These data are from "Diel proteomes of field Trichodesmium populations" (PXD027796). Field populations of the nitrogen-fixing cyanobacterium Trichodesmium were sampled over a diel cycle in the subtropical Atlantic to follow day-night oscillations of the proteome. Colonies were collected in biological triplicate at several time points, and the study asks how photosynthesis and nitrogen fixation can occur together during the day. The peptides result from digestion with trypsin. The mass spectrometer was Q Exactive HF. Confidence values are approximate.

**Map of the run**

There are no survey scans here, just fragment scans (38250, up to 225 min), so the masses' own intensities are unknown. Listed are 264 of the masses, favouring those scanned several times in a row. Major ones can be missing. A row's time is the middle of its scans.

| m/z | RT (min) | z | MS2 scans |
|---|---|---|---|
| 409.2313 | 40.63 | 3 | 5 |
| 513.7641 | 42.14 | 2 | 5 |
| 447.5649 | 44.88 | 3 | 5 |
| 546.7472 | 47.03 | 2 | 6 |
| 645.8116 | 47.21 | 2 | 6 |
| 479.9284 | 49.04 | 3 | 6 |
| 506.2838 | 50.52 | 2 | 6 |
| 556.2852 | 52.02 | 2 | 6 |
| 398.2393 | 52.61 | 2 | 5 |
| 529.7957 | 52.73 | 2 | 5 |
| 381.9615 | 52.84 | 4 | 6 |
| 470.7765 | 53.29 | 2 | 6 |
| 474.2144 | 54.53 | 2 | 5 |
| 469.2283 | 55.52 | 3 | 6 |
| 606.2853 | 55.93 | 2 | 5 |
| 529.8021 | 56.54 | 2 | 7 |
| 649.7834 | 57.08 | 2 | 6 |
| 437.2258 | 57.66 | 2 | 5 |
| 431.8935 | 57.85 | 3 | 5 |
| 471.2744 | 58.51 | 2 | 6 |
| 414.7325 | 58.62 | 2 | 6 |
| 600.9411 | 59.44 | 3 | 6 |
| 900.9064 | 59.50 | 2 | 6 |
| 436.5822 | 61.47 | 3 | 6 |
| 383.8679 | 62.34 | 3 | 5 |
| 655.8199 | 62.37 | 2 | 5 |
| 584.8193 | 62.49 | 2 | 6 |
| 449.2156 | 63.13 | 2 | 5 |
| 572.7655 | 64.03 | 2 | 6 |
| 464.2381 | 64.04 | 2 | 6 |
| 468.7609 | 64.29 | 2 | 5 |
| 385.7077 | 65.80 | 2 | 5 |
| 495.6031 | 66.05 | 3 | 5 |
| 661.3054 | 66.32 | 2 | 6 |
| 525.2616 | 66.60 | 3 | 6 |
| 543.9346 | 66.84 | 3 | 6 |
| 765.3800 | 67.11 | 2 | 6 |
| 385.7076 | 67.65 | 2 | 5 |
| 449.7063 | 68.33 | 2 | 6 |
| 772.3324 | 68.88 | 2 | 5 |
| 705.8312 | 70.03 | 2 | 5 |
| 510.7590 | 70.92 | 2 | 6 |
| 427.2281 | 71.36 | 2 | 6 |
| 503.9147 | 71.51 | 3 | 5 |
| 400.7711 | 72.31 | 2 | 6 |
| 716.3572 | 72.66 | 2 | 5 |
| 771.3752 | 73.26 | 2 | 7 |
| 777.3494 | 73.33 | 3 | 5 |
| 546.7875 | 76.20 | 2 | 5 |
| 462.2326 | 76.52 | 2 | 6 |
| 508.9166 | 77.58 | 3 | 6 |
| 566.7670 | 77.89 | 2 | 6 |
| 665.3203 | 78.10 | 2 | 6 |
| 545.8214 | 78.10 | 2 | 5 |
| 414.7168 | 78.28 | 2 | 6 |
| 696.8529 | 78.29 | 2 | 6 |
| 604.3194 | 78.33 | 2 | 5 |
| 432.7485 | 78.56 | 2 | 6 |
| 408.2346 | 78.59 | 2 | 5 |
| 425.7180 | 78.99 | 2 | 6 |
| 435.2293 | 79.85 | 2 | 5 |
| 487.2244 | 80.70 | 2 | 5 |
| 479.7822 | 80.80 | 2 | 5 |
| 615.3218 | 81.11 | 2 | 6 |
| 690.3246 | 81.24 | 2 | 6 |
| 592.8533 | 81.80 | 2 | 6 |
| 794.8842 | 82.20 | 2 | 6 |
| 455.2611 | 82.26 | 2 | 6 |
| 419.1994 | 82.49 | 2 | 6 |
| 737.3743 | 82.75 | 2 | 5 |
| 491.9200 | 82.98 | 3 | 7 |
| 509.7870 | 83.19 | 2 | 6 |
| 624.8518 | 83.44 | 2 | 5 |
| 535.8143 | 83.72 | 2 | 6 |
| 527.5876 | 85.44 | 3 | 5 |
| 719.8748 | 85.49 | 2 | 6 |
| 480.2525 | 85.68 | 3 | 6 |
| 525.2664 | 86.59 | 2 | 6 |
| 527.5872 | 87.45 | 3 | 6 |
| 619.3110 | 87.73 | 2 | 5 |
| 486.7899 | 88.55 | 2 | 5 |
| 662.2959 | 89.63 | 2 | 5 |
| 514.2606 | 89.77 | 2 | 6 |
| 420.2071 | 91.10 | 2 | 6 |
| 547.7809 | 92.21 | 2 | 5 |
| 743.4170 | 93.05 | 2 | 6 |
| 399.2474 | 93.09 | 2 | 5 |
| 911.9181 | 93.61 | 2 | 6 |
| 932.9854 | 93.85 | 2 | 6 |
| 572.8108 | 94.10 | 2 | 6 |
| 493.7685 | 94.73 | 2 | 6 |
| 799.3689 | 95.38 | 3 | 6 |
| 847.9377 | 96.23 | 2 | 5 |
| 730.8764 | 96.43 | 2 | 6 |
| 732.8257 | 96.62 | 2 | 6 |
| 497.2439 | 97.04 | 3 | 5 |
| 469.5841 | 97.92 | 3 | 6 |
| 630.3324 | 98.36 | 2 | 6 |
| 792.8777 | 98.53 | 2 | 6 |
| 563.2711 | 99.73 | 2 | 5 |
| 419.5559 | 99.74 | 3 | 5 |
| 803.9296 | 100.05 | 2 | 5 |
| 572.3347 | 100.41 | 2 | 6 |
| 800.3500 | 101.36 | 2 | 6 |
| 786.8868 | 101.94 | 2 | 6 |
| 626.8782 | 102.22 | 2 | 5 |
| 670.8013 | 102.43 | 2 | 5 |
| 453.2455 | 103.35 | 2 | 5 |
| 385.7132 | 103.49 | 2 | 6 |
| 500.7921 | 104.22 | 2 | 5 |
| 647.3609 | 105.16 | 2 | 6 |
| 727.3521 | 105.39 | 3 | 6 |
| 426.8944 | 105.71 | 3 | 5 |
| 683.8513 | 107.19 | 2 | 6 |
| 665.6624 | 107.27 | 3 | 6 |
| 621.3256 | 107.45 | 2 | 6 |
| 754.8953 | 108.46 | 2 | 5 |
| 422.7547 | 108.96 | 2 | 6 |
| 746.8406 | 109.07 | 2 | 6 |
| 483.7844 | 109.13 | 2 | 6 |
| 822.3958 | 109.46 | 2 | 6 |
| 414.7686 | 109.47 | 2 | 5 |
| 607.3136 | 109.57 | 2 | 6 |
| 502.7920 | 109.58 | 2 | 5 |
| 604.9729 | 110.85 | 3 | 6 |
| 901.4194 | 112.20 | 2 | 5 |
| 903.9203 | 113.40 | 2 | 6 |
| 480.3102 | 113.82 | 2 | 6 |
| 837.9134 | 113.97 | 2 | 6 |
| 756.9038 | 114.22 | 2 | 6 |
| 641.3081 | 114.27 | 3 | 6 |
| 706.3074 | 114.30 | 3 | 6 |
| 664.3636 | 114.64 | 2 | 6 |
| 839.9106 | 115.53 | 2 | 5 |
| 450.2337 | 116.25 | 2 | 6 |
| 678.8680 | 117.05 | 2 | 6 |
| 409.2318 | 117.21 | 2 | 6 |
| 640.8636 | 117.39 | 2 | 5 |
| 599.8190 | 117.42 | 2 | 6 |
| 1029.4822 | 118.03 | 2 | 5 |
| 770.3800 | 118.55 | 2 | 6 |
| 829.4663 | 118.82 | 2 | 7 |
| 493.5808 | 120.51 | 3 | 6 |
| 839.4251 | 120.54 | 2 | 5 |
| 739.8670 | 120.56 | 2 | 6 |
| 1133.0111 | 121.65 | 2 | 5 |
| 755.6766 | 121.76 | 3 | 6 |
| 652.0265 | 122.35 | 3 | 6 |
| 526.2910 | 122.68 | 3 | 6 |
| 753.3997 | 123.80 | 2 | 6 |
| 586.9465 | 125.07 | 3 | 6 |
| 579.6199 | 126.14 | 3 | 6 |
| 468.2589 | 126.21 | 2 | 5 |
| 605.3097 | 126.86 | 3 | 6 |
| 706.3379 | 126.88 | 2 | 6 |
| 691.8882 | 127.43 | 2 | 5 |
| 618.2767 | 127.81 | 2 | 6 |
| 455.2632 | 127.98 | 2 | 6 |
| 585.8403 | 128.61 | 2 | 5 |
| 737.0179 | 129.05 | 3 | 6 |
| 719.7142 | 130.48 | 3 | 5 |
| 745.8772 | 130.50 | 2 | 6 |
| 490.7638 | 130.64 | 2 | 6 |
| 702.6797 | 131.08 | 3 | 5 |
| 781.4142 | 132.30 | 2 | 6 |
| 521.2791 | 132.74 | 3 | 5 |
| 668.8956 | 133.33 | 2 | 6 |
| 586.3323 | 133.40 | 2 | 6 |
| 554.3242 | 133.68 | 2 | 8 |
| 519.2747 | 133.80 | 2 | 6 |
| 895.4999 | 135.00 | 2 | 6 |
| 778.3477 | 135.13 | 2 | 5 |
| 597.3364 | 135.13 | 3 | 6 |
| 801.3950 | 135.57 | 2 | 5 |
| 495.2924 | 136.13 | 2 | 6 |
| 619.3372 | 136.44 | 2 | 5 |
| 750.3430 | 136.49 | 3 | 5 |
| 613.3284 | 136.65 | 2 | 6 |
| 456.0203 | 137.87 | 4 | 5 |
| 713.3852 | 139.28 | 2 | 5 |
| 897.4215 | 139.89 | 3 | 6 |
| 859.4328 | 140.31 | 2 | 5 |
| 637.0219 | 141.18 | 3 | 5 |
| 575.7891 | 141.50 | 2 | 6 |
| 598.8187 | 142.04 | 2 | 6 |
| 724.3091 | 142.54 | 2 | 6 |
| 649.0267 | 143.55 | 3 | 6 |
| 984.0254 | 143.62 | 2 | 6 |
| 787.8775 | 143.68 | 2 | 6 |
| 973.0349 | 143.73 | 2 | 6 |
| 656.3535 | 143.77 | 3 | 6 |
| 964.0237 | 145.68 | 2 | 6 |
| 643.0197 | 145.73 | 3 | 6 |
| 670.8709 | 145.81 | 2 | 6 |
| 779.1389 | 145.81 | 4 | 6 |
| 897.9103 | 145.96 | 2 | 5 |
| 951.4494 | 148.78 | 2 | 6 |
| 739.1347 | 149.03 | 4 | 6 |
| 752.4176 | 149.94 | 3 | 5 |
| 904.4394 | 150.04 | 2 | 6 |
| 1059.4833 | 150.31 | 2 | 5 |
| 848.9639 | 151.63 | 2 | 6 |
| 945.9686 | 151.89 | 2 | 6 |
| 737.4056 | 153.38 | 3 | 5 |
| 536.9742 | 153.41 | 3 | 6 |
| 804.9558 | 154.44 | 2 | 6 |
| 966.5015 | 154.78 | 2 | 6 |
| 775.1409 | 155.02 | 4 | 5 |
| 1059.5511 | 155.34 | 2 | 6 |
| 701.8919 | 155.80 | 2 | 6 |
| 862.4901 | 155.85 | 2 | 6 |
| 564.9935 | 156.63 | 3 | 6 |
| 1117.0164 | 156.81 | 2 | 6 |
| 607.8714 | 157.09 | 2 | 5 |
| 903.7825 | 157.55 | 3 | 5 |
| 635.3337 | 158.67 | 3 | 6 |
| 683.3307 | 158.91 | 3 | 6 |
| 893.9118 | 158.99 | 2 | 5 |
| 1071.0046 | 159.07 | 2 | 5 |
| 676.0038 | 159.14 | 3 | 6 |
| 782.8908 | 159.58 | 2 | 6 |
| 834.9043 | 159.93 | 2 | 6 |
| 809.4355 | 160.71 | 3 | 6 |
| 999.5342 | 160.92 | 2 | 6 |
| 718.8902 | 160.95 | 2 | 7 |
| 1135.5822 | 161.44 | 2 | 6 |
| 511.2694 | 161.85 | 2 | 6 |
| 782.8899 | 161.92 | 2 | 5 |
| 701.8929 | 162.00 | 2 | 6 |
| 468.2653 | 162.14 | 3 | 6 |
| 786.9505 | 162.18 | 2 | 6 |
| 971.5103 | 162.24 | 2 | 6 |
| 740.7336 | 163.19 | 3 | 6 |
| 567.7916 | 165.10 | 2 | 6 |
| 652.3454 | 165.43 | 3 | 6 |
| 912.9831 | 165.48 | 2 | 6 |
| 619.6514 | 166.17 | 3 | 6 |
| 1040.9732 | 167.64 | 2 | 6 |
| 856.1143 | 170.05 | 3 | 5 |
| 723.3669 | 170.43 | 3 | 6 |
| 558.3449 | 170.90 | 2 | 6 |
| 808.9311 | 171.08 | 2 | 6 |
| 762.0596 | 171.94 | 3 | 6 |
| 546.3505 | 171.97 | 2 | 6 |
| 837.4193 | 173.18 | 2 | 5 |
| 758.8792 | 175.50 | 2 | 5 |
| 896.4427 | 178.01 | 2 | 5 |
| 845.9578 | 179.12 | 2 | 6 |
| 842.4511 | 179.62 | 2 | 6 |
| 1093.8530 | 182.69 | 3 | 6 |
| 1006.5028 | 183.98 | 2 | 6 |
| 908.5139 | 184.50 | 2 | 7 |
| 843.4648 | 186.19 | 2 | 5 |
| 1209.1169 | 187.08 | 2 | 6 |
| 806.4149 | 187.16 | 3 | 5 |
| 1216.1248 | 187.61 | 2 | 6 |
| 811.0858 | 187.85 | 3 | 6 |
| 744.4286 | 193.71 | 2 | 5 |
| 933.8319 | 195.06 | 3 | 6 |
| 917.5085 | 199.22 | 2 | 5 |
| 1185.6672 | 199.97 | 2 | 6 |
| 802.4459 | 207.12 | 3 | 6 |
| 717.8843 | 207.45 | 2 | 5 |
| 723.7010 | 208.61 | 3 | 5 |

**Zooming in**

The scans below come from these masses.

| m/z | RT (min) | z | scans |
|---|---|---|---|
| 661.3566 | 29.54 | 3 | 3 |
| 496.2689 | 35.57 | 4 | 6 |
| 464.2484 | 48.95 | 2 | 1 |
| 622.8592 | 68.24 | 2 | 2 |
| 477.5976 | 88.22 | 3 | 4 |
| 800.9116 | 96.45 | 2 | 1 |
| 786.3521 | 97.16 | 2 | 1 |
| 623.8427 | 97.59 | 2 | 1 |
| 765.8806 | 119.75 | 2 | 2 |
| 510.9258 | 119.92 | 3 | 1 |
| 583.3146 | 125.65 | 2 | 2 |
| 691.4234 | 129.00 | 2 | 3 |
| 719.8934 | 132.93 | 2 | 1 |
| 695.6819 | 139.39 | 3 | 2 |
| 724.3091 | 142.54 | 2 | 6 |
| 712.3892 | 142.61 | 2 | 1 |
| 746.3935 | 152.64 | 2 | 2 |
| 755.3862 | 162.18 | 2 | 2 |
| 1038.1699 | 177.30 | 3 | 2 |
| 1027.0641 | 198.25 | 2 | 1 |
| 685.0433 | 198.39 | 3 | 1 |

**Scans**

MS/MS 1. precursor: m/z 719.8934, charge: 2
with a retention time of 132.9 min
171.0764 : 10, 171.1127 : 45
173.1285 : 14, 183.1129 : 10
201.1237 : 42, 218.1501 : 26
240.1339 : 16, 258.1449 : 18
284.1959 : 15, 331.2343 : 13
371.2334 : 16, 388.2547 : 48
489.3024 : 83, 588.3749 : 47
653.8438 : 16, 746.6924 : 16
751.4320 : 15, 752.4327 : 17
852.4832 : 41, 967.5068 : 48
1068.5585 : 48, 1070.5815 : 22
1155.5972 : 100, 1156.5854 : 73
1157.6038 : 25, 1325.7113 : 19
Fragment assignments:
y2 +AK: 218.1501
y3 +L: 331.2343
y4 +G: 388.2547
y5 +T: 489.3024
y6 +V: 588.3749
y7 +Y: 751.4320
y8 +T: 852.4832
y9 +D: 967.5068
y10 +T: 1068.5585
y11 +S: 1155.5972
y13 +GI: 1325.7113
b2 +LG: 171.1127
b3 +I: 284.1959
b4 +S: 371.2334
y2-NH3: 201.1237
GIS-H2O internal: 240.1339
GIS internal: 258.1449
Peptide call: LGISTDTYVTGLAK 99%

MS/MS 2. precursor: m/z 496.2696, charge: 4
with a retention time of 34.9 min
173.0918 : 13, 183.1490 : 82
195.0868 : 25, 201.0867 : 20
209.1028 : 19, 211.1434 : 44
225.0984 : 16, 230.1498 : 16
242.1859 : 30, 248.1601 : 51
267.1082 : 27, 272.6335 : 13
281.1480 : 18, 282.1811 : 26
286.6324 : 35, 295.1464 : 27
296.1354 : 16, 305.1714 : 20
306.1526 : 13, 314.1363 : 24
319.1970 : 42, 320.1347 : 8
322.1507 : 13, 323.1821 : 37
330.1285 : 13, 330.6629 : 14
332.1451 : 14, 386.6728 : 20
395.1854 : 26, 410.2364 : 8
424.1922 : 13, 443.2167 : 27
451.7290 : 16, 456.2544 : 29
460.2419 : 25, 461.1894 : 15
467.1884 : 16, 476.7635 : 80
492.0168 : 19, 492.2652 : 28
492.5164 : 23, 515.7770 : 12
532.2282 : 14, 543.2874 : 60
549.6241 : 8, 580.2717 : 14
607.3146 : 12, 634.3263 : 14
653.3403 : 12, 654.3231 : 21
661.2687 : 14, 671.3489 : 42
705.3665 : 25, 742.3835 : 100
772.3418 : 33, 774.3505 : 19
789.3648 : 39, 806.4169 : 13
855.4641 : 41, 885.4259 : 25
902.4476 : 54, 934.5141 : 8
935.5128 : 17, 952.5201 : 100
Fragment assignments:
y2 +TK: 248.1601
y3 +A: 319.1970
y4 +H: 456.2544
y5 +S: 543.2874
y6 +Q: 671.3489
y7 +A: 742.3835
y8 +L: 855.4641
y9 +P: 952.5201
y9^2+: 476.7635
b3 +KGH: 323.1821
b4 +H: 460.2419
b5^2+ +E: 295.1464
b6^2+ +A: 330.6629
b7 +E: 789.3648
b7^2+: 395.1854
b8 +L: 902.4476
b8^2+: 451.7290
b9^2+ +K: 515.7770
y2-H2O: 230.1498
y6-H2O: 653.3403
y6-NH3: 654.3231
y9-H2O: 934.5141
b3-H2O: 305.1714
b3-NH3: 306.1526
b4-NH3: 443.2167
b5-NH3^2+: 286.6324
b6-NH3^2+: 322.1507
b7-NH3: 772.3418
b7-NH3^2+: 386.6728
b8-NH3: 885.4259
p-NH3^4+: 492.0168
AT internal: 173.0918
PL-CO internal: 183.1490
GH internal: 195.0868
EA internal: 201.0867
HA internal: 209.1028
PL internal: 211.1434
SH internal: 225.0984
LK internal: 242.1859
HE internal: 267.1082
PLA internal: 282.1811
SHA internal: 296.1354
EAE internal: 330.1285
GHH internal: 332.1451
PLAQ internal: 410.2364
AQSH internal: 424.1922
GHHE internal: 461.1894
HEAE internal: 467.1884
PLAQSH internal: 634.3263
p-NH3^4+ isotope: 492.2652
p-NH3^4+ 2nd isotope: 492.5164
Peptide call: KGHHEAELKPLAQSHATK 90%; or KGHHEAEIKPLAQSHATK 10%
Leucine and isoleucine cannot be told apart here.

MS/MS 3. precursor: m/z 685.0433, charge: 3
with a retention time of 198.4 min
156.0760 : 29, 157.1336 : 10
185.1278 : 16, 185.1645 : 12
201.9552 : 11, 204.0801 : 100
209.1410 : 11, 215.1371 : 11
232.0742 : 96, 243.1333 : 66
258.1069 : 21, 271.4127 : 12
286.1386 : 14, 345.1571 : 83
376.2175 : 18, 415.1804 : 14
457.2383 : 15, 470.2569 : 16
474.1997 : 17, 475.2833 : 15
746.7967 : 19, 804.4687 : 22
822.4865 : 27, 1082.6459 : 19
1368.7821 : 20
Fragment assignments:
y4: 376.2175
y5 +V: 475.2833
y8 +HPL: 822.4865
b2 +C(+57.02)A: 232.0742
b3 +L: 345.1571
b4 +E: 474.1997
y8-H2O: 804.4687
a2: 204.0801
AL-CO internal: 157.1336
AL internal: 185.1278
LE-CO internal: 215.1371
LE internal: 243.1333
DGL internal: 286.1386
Peptide call: C(+57.02)ALEIVDGLFLHPLVGATK 90%

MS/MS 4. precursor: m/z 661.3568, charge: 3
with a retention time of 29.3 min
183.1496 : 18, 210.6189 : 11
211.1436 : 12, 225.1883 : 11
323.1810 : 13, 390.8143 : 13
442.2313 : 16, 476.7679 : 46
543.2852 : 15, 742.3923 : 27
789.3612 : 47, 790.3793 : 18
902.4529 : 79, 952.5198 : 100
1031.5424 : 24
Same neutral mass as scan 2, at another charge, but 6 min earlier. The peaks in common include scan 2's b3, b7, b8, y5, y7, y9 and y9^2+.
Fragment assignments:
y5: 543.2852
y7 +AQ: 742.3923
y9 +PL: 952.5198
y9^2+: 476.7679
b3 +KGH: 323.1810
b7: 789.3612
b8 +L: 902.4529
b4-H2O: 442.2313
PL-CO internal: 183.1496
PL internal: 211.1436
Peptide call: KGHHEAELKPLAQSHATK 80%; or KGHHEAEIKPLAQSHATK 10%
Leucine and isoleucine cannot be told apart here.

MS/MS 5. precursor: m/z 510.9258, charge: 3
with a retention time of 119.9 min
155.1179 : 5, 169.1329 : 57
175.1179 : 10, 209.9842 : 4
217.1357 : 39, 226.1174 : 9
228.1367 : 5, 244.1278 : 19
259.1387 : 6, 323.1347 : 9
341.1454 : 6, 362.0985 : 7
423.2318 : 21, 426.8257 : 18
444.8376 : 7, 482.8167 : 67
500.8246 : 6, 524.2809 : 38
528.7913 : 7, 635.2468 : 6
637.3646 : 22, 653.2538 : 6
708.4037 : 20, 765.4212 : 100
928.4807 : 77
Fragment assignments:
y1 +R: 175.1179
y3 +FT: 423.2318
y4 +T: 524.2809
y5 +L: 637.3646
y6 +A: 708.4037
y7 +G: 765.4212
y8 +Y: 928.4807
y9^2+ +K: 528.7913
y2-NH3: 259.1387
a2: 217.1357
DK internal: 244.1278
MDD internal: 362.0985
Peptide call: IMDDKYGALTFTR 99%

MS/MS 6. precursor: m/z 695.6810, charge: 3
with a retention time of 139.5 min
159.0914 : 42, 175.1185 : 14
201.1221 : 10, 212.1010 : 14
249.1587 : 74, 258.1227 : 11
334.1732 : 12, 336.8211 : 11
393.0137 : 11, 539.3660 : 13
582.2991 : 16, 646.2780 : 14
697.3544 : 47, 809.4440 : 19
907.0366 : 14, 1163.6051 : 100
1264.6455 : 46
Fragment assignments:
y1 +R: 175.1185
y6: 809.4440
y9 +PEQ: 1163.6051
y9^2+: 582.2991
y10 +T: 1264.6455
y11^2+ +E: 697.3544
b3 +IYG: 334.1732
a2: 249.1587
AW internal: 258.1227
imm. W: 159.0914
Peptide call: IYGTAWETPEQLTEYKR 90%

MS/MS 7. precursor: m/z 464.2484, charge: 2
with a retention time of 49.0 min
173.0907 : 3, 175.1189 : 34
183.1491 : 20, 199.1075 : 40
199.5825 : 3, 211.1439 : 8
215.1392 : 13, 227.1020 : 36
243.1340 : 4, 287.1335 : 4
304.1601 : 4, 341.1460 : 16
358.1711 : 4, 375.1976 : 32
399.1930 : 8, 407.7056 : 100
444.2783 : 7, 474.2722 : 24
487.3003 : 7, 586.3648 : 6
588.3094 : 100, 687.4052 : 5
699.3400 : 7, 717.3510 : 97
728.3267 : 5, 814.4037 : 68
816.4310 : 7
Fragment assignments:
y1 +R: 175.1189
y2 +E: 304.1601
y3 +A: 375.1976
y5 +NV: 588.3094
y6 +E: 717.3510
y7 +P: 814.4037
y7^2+: 407.7056
b2 +LP: 211.1439
y2-NH3: 287.1335
y3-NH3: 358.1711
y6-H2O: 699.3400
y7-NH3^2+: 399.1930
a2: 183.1491
PE-CO internal: 199.1075
PE internal: 227.1020
PEN internal: 341.1460
Peptide call: LPENVAER 99%

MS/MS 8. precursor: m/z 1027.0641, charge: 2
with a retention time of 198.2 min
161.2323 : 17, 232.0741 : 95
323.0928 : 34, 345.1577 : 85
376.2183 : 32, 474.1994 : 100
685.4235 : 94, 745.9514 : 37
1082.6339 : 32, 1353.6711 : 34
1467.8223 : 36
The same neutral mass as scan 3, in a different charge state and at about the same time. Recurring here: scan 3's b2, b3, b4 and y4.
Fragment assignments:
y4: 376.2183
y7 +PLV: 685.4235
y10 +FLH: 1082.6339
b2 +C(+57.02)A: 232.0741
b3 +L: 345.1577
b4 +E: 474.1994
Peptide call: C(+57.02)ALEIVDGLFLHPLVGATK 90%

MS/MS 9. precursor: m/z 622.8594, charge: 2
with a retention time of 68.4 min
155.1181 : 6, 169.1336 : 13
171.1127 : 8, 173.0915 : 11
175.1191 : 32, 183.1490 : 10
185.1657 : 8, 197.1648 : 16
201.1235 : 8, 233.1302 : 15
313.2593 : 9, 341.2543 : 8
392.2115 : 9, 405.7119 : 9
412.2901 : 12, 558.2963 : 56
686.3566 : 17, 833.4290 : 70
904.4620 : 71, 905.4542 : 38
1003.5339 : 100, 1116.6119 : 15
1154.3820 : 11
Fragment assignments:
y1 +R: 175.1191
y5: 558.2963
y6 +Q: 686.3566
y7 +F: 833.4290
y8 +A: 904.4620
y9 +V: 1003.5339
y10 +I: 1116.6119
b3 +KIV: 341.2543
b4 +A: 412.2901
a3: 313.2593
VA internal: 171.1127
Peptide call: KIVAFQPTNAR 99%

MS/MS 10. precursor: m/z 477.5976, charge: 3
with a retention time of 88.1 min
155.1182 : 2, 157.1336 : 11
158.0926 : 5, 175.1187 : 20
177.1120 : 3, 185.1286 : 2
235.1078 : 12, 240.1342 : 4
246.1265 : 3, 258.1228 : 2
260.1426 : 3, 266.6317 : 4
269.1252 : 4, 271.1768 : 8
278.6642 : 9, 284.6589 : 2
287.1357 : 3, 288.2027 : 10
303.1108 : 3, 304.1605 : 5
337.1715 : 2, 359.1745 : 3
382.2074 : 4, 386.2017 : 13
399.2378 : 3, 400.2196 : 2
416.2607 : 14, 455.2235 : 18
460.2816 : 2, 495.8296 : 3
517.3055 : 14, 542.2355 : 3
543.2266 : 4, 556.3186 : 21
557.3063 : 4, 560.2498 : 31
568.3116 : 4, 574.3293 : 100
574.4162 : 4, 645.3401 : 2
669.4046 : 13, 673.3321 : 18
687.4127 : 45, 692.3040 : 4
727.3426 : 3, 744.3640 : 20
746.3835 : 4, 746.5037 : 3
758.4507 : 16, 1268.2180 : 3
Fragment assignments:
y1 +R: 175.1187
y2 +L: 288.2027
y3 +Q: 416.2607
y4 +T: 517.3055
y5 +G: 574.3293
y6 +L: 687.4127
y7 +A: 758.4507
b3 +KEQ: 386.2017
b4 +C(+71.04): 560.2498
b5 +L: 673.3321
b5^2+: 337.1715
b6 +A: 744.3640
y1-NH3: 158.0926
y2-NH3: 271.1768
y3-NH3: 399.2378
y5-H2O: 556.3186
y5-NH3: 557.3063
y5-H2O^2+: 278.6642
y6-H2O: 669.4046
b2-H2O: 240.1342
b4-H2O: 542.2355
b4-NH3: 543.2266
b6-NH3: 727.3426
a5: 645.3401
LA-CO internal: 157.1336
LA internal: 185.1286
GTQ-H2O internal: 269.1252
GTQ internal: 287.1357
QC(+71.04) internal: 303.1108
C(+71.04)LA internal: 359.1745
LGTQ internal: 400.2196
Peptide call: KEQC(+71.04)LALGTQLR 90%

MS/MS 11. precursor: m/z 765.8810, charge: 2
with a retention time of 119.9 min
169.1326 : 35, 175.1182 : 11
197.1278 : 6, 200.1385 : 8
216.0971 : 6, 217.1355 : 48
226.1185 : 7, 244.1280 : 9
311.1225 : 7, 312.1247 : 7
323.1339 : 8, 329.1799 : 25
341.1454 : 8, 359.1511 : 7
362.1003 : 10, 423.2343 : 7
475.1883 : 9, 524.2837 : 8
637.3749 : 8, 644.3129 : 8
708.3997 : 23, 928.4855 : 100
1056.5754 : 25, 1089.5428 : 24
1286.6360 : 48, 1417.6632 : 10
Same neutral mass as scan 5, in a different charge state and at about the same time. Recurring here: scan 5's y1, y3, y4, y5, y6 and y8.
Fragment assignments:
y1 +R: 175.1182
y3 +FT: 423.2343
y4 +T: 524.2837
y5 +L: 637.3749
y6 +A: 708.3997
y8 +YG: 928.4855
y9 +K: 1056.5754
y11 +DD: 1286.6360
y12 +M: 1417.6632
b4: 475.1883
a2: 217.1355
DK internal: 244.1280
MDD internal: 362.1003
Peptide call: IMDDKYGALTFTR 99%

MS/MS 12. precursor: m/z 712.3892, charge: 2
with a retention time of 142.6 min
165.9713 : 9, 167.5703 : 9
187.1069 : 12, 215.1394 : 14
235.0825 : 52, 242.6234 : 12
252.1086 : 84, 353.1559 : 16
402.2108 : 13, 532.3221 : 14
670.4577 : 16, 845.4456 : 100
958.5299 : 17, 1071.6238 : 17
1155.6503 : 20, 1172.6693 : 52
Fragment assignments:
y4: 532.3221
y7 +PSE: 845.4456
y8 +L: 958.5299
y9 +L: 1071.6238
y10 +T: 1172.6693
b2 +NH: 252.1086
b3 +T: 353.1559
y3-NH3: 402.2108
y10-NH3: 1155.6503
b2-NH3: 235.0825
TL internal: 215.1394
Peptide call: NHTLLPSELPFR 90%

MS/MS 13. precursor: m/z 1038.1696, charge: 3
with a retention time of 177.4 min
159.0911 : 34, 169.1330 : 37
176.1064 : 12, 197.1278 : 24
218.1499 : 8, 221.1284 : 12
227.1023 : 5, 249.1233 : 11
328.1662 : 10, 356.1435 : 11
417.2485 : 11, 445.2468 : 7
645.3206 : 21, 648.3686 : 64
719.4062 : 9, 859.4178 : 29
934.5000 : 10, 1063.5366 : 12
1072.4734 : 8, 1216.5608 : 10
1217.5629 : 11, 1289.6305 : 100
Fragment assignments:
y2 +AK: 218.1499
y6: 648.3686
y7 +A: 719.4062
y9 +TN: 934.5000
y10 +E: 1063.5366
y12 +PE: 1289.6305
y12^2+: 645.3206
b2 +FT: 249.1233
b4 +PV: 445.2468
b3-H2O: 328.1662
a2: 221.1284
a4: 417.2485
PV-CO internal: 169.1330
PV internal: 197.1278
PE internal: 227.1023
PEE internal: 356.1435
imm. W: 159.0911
Peptide call: FTPVPFKEEDLWNGYPEETNAPYGIAK 90%

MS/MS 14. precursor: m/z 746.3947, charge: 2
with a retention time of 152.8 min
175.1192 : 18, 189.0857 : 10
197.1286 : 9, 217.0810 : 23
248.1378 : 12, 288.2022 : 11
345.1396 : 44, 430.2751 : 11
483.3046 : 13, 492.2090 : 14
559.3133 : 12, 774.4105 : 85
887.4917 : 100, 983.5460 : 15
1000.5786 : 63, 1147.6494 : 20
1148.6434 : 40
Fragment assignments:
y1 +R: 175.1192
y2 +L: 288.2022
y4 +AA: 430.2751
y5 +E: 559.3133
y7 +NT: 774.4105
y8 +L: 887.4917
y9 +L: 1000.5786
y10 +F: 1147.6494
b2 +SE: 217.0810
b3 +Q: 345.1396
b4 +F: 492.2090
y9-NH3: 983.5460
a2: 189.0857
Peptide call: SEQFLLNTEAALR 99%

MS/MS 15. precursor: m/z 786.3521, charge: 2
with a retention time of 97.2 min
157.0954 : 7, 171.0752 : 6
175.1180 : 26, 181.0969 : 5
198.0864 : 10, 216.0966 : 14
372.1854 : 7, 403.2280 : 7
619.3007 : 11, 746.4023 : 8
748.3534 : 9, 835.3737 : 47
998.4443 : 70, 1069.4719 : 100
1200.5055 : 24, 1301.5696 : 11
Fragment assignments:
y1 +R: 175.1180
y3 +ID: 403.2280
y5 +SE: 619.3007
y7 +SE: 835.3737
y8 +Y: 998.4443
y9 +A: 1069.4719
y10 +M: 1200.5055
y11 +T: 1301.5696
b2 +GV: 157.0954
b4 +NT: 372.1854
NT-H2O internal: 198.0864
NT internal: 216.0966
Peptide call: GVNTMAYSESEIDR 99%

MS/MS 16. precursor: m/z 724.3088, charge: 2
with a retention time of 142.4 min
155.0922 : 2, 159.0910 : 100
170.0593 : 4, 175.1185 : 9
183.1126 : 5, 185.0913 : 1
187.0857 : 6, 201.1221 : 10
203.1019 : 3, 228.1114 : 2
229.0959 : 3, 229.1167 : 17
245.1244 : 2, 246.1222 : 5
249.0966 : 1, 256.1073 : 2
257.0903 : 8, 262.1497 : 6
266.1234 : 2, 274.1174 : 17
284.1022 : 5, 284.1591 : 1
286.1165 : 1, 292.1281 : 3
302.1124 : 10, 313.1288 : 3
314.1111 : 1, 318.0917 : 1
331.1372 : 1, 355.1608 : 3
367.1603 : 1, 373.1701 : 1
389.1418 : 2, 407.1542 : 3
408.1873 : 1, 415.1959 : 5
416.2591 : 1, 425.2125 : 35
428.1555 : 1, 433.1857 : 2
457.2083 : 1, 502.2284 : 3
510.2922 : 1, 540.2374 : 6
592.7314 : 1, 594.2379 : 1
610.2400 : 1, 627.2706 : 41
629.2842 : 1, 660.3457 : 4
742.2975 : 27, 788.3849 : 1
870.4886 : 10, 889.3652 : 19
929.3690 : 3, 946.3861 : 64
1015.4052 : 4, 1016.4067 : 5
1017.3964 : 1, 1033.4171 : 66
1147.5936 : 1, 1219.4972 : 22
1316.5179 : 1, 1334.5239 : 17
Fragment assignments: no ion series assigned
Peptide call: not identified

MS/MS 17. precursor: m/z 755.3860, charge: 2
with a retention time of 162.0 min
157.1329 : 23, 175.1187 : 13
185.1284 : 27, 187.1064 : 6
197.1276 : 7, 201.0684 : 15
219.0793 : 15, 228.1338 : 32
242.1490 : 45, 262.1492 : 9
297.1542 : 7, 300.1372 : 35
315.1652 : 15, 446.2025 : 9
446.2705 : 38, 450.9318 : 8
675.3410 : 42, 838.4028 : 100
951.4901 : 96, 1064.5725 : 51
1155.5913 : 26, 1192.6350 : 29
Fragment assignments:
y1 +R: 175.1187
y2 +S: 262.1492
y4 +AL: 446.2705
y6 +ND: 675.3410
y7 +Y: 838.4028
y8 +L: 951.4901
y9 +L: 1064.5725
y10 +Q: 1192.6350
b2 +MS: 219.0793
b4 +VQ: 446.2025
b2-H2O: 201.0684
b3-H2O: 300.1372
AL-CO internal: 157.1329
AL internal: 185.1284
SV internal: 187.1064
VQ internal: 228.1338
QL internal: 242.1490
SVQ-H2O internal: 297.1542
SVQ internal: 315.1652
Peptide call: MSVQLLYNDALSR 99%

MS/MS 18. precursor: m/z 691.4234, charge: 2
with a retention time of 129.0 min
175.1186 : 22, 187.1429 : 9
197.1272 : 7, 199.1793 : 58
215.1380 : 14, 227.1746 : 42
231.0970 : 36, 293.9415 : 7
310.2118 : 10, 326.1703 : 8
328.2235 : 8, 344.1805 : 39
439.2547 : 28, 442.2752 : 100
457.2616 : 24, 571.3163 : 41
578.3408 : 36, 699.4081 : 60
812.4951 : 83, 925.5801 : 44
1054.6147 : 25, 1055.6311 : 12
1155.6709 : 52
Fragment assignments:
y1 +R: 175.1186
y4 +PGI: 442.2752
y5 +E: 571.3163
y6 +K: 699.4081
y7 +L: 812.4951
y8 +I: 925.5801
y9 +E: 1054.6147
y10 +T: 1155.6709
y10^2+: 578.3408
b2 +IL: 227.1746
b3 +T: 328.2235
b4 +E: 457.2616
b3-H2O: 310.2118
b4-H2O: 439.2547
a2: 199.1793
LT-CO internal: 187.1429
LT-H2O internal: 197.1272
LT internal: 215.1380
TE internal: 231.0970
LTE-H2O internal: 326.1703
LTE internal: 344.1805
Peptide call: ILTEILKEPGIR 99%

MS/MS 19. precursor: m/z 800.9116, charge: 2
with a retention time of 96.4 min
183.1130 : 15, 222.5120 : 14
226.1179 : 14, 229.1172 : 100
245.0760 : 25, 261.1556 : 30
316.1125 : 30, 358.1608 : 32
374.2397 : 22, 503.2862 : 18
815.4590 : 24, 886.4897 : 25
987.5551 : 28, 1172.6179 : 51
Fragment assignments:
y2 +NK: 261.1556
y3 +I: 374.2397
y4 +E: 503.2862
y7 +AQI: 815.4590
y8 +A: 886.4897
y9 +T: 987.5551
y12 +GGA: 1172.6179
b2 +LD: 229.1172
b3 +E: 358.1608
DE internal: 245.0760
DEA internal: 316.1125
Peptide call: LDEAGGATAAQIEINK 99%

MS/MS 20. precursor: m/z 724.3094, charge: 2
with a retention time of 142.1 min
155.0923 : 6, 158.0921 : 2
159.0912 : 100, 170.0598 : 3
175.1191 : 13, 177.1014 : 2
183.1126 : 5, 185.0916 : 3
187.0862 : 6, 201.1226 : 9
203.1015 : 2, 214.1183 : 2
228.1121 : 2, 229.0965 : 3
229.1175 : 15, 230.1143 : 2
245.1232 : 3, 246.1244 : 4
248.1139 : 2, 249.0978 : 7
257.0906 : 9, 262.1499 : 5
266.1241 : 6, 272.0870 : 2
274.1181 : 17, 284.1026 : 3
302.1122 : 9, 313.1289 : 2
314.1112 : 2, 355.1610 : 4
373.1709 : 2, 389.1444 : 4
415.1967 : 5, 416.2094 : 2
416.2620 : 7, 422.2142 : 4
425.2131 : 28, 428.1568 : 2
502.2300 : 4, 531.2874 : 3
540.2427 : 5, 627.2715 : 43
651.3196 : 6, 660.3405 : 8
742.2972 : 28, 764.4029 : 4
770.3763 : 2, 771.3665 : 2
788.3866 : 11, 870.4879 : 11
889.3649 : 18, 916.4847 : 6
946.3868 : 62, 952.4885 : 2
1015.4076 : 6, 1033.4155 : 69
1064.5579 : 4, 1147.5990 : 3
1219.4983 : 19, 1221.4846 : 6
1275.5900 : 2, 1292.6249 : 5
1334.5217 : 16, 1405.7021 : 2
Fragment assignments: no ion series assigned
Peptide call: no confident match

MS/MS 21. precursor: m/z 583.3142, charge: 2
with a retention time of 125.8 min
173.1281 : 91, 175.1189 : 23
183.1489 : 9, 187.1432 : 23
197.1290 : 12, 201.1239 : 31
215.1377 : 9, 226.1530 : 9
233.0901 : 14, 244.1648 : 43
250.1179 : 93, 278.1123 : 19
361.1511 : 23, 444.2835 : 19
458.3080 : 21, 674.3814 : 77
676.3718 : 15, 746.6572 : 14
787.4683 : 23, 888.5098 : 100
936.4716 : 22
Fragment assignments:
y1 +R: 175.1189
y4 +VIA: 458.3080
y6 +TD: 674.3814
y7 +I: 787.4683
y8 +T: 888.5098
b2 +NY: 278.1123
b3-H2O: 361.1511
a2: 250.1179
TI-CO internal: 187.1432
TI-H2O internal: 197.1290
TI internal: 215.1377
Peptide call: NYTITDVIAR 99%

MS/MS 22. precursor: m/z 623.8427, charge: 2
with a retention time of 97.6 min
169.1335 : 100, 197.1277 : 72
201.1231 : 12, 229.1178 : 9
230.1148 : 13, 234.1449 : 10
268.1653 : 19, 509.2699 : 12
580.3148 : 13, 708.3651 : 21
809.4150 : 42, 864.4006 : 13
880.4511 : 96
Fragment assignments:
y2 +SK: 234.1449
y4 +FQ: 509.2699
y7 +GAA: 708.3651
y8 +T: 809.4150
y9 +A: 880.4511
b3 +GIP: 268.1653
PV-CO internal: 169.1335
PV internal: 197.1277
ATG internal: 230.1148
Peptide call: GIPVATGAAFQSK 99%

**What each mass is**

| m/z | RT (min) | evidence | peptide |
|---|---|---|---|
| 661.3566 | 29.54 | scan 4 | KGHHEAELKPLAQSHATK (I or L uncertain) |
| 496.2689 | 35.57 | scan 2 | KGHHEAELKPLAQSHATK |
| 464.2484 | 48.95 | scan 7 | LPENVAER |
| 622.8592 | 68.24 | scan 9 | KIVAFQPTNAR |
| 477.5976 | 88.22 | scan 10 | KEQC(+71.04)LALGTQLR |
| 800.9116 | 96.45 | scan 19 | LDEAGGATAAQIEINK |
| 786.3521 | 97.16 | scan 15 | GVNTMAYSESEIDR |
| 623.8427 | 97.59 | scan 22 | GIPVATGAAFQSK |
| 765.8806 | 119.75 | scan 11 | IMDDKYGALTFTR |
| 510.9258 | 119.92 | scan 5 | IMDDKYGALTFTR |
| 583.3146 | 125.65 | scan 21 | NYTITDVIAR |
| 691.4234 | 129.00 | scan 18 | ILTEILKEPGIR |
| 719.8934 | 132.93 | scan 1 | LGISTDTYVTGLAK |
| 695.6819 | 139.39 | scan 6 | IYGTAWETPEQLTEYKR |
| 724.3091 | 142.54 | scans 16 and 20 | unlabelled |
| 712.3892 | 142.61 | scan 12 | NHTLLPSELPFR |
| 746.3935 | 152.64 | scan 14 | SEQFLLNTEAALR |
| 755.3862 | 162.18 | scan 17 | MSVQLLYNDALSR |
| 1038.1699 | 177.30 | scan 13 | FTPVPFKEEDLWNGYPEETNAPYGIAK |
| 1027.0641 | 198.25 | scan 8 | C(+57.02)ALEIVDGLFLHPLVGATK |
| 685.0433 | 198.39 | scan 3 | C(+57.02)ALEIVDGLFLHPLVGATK |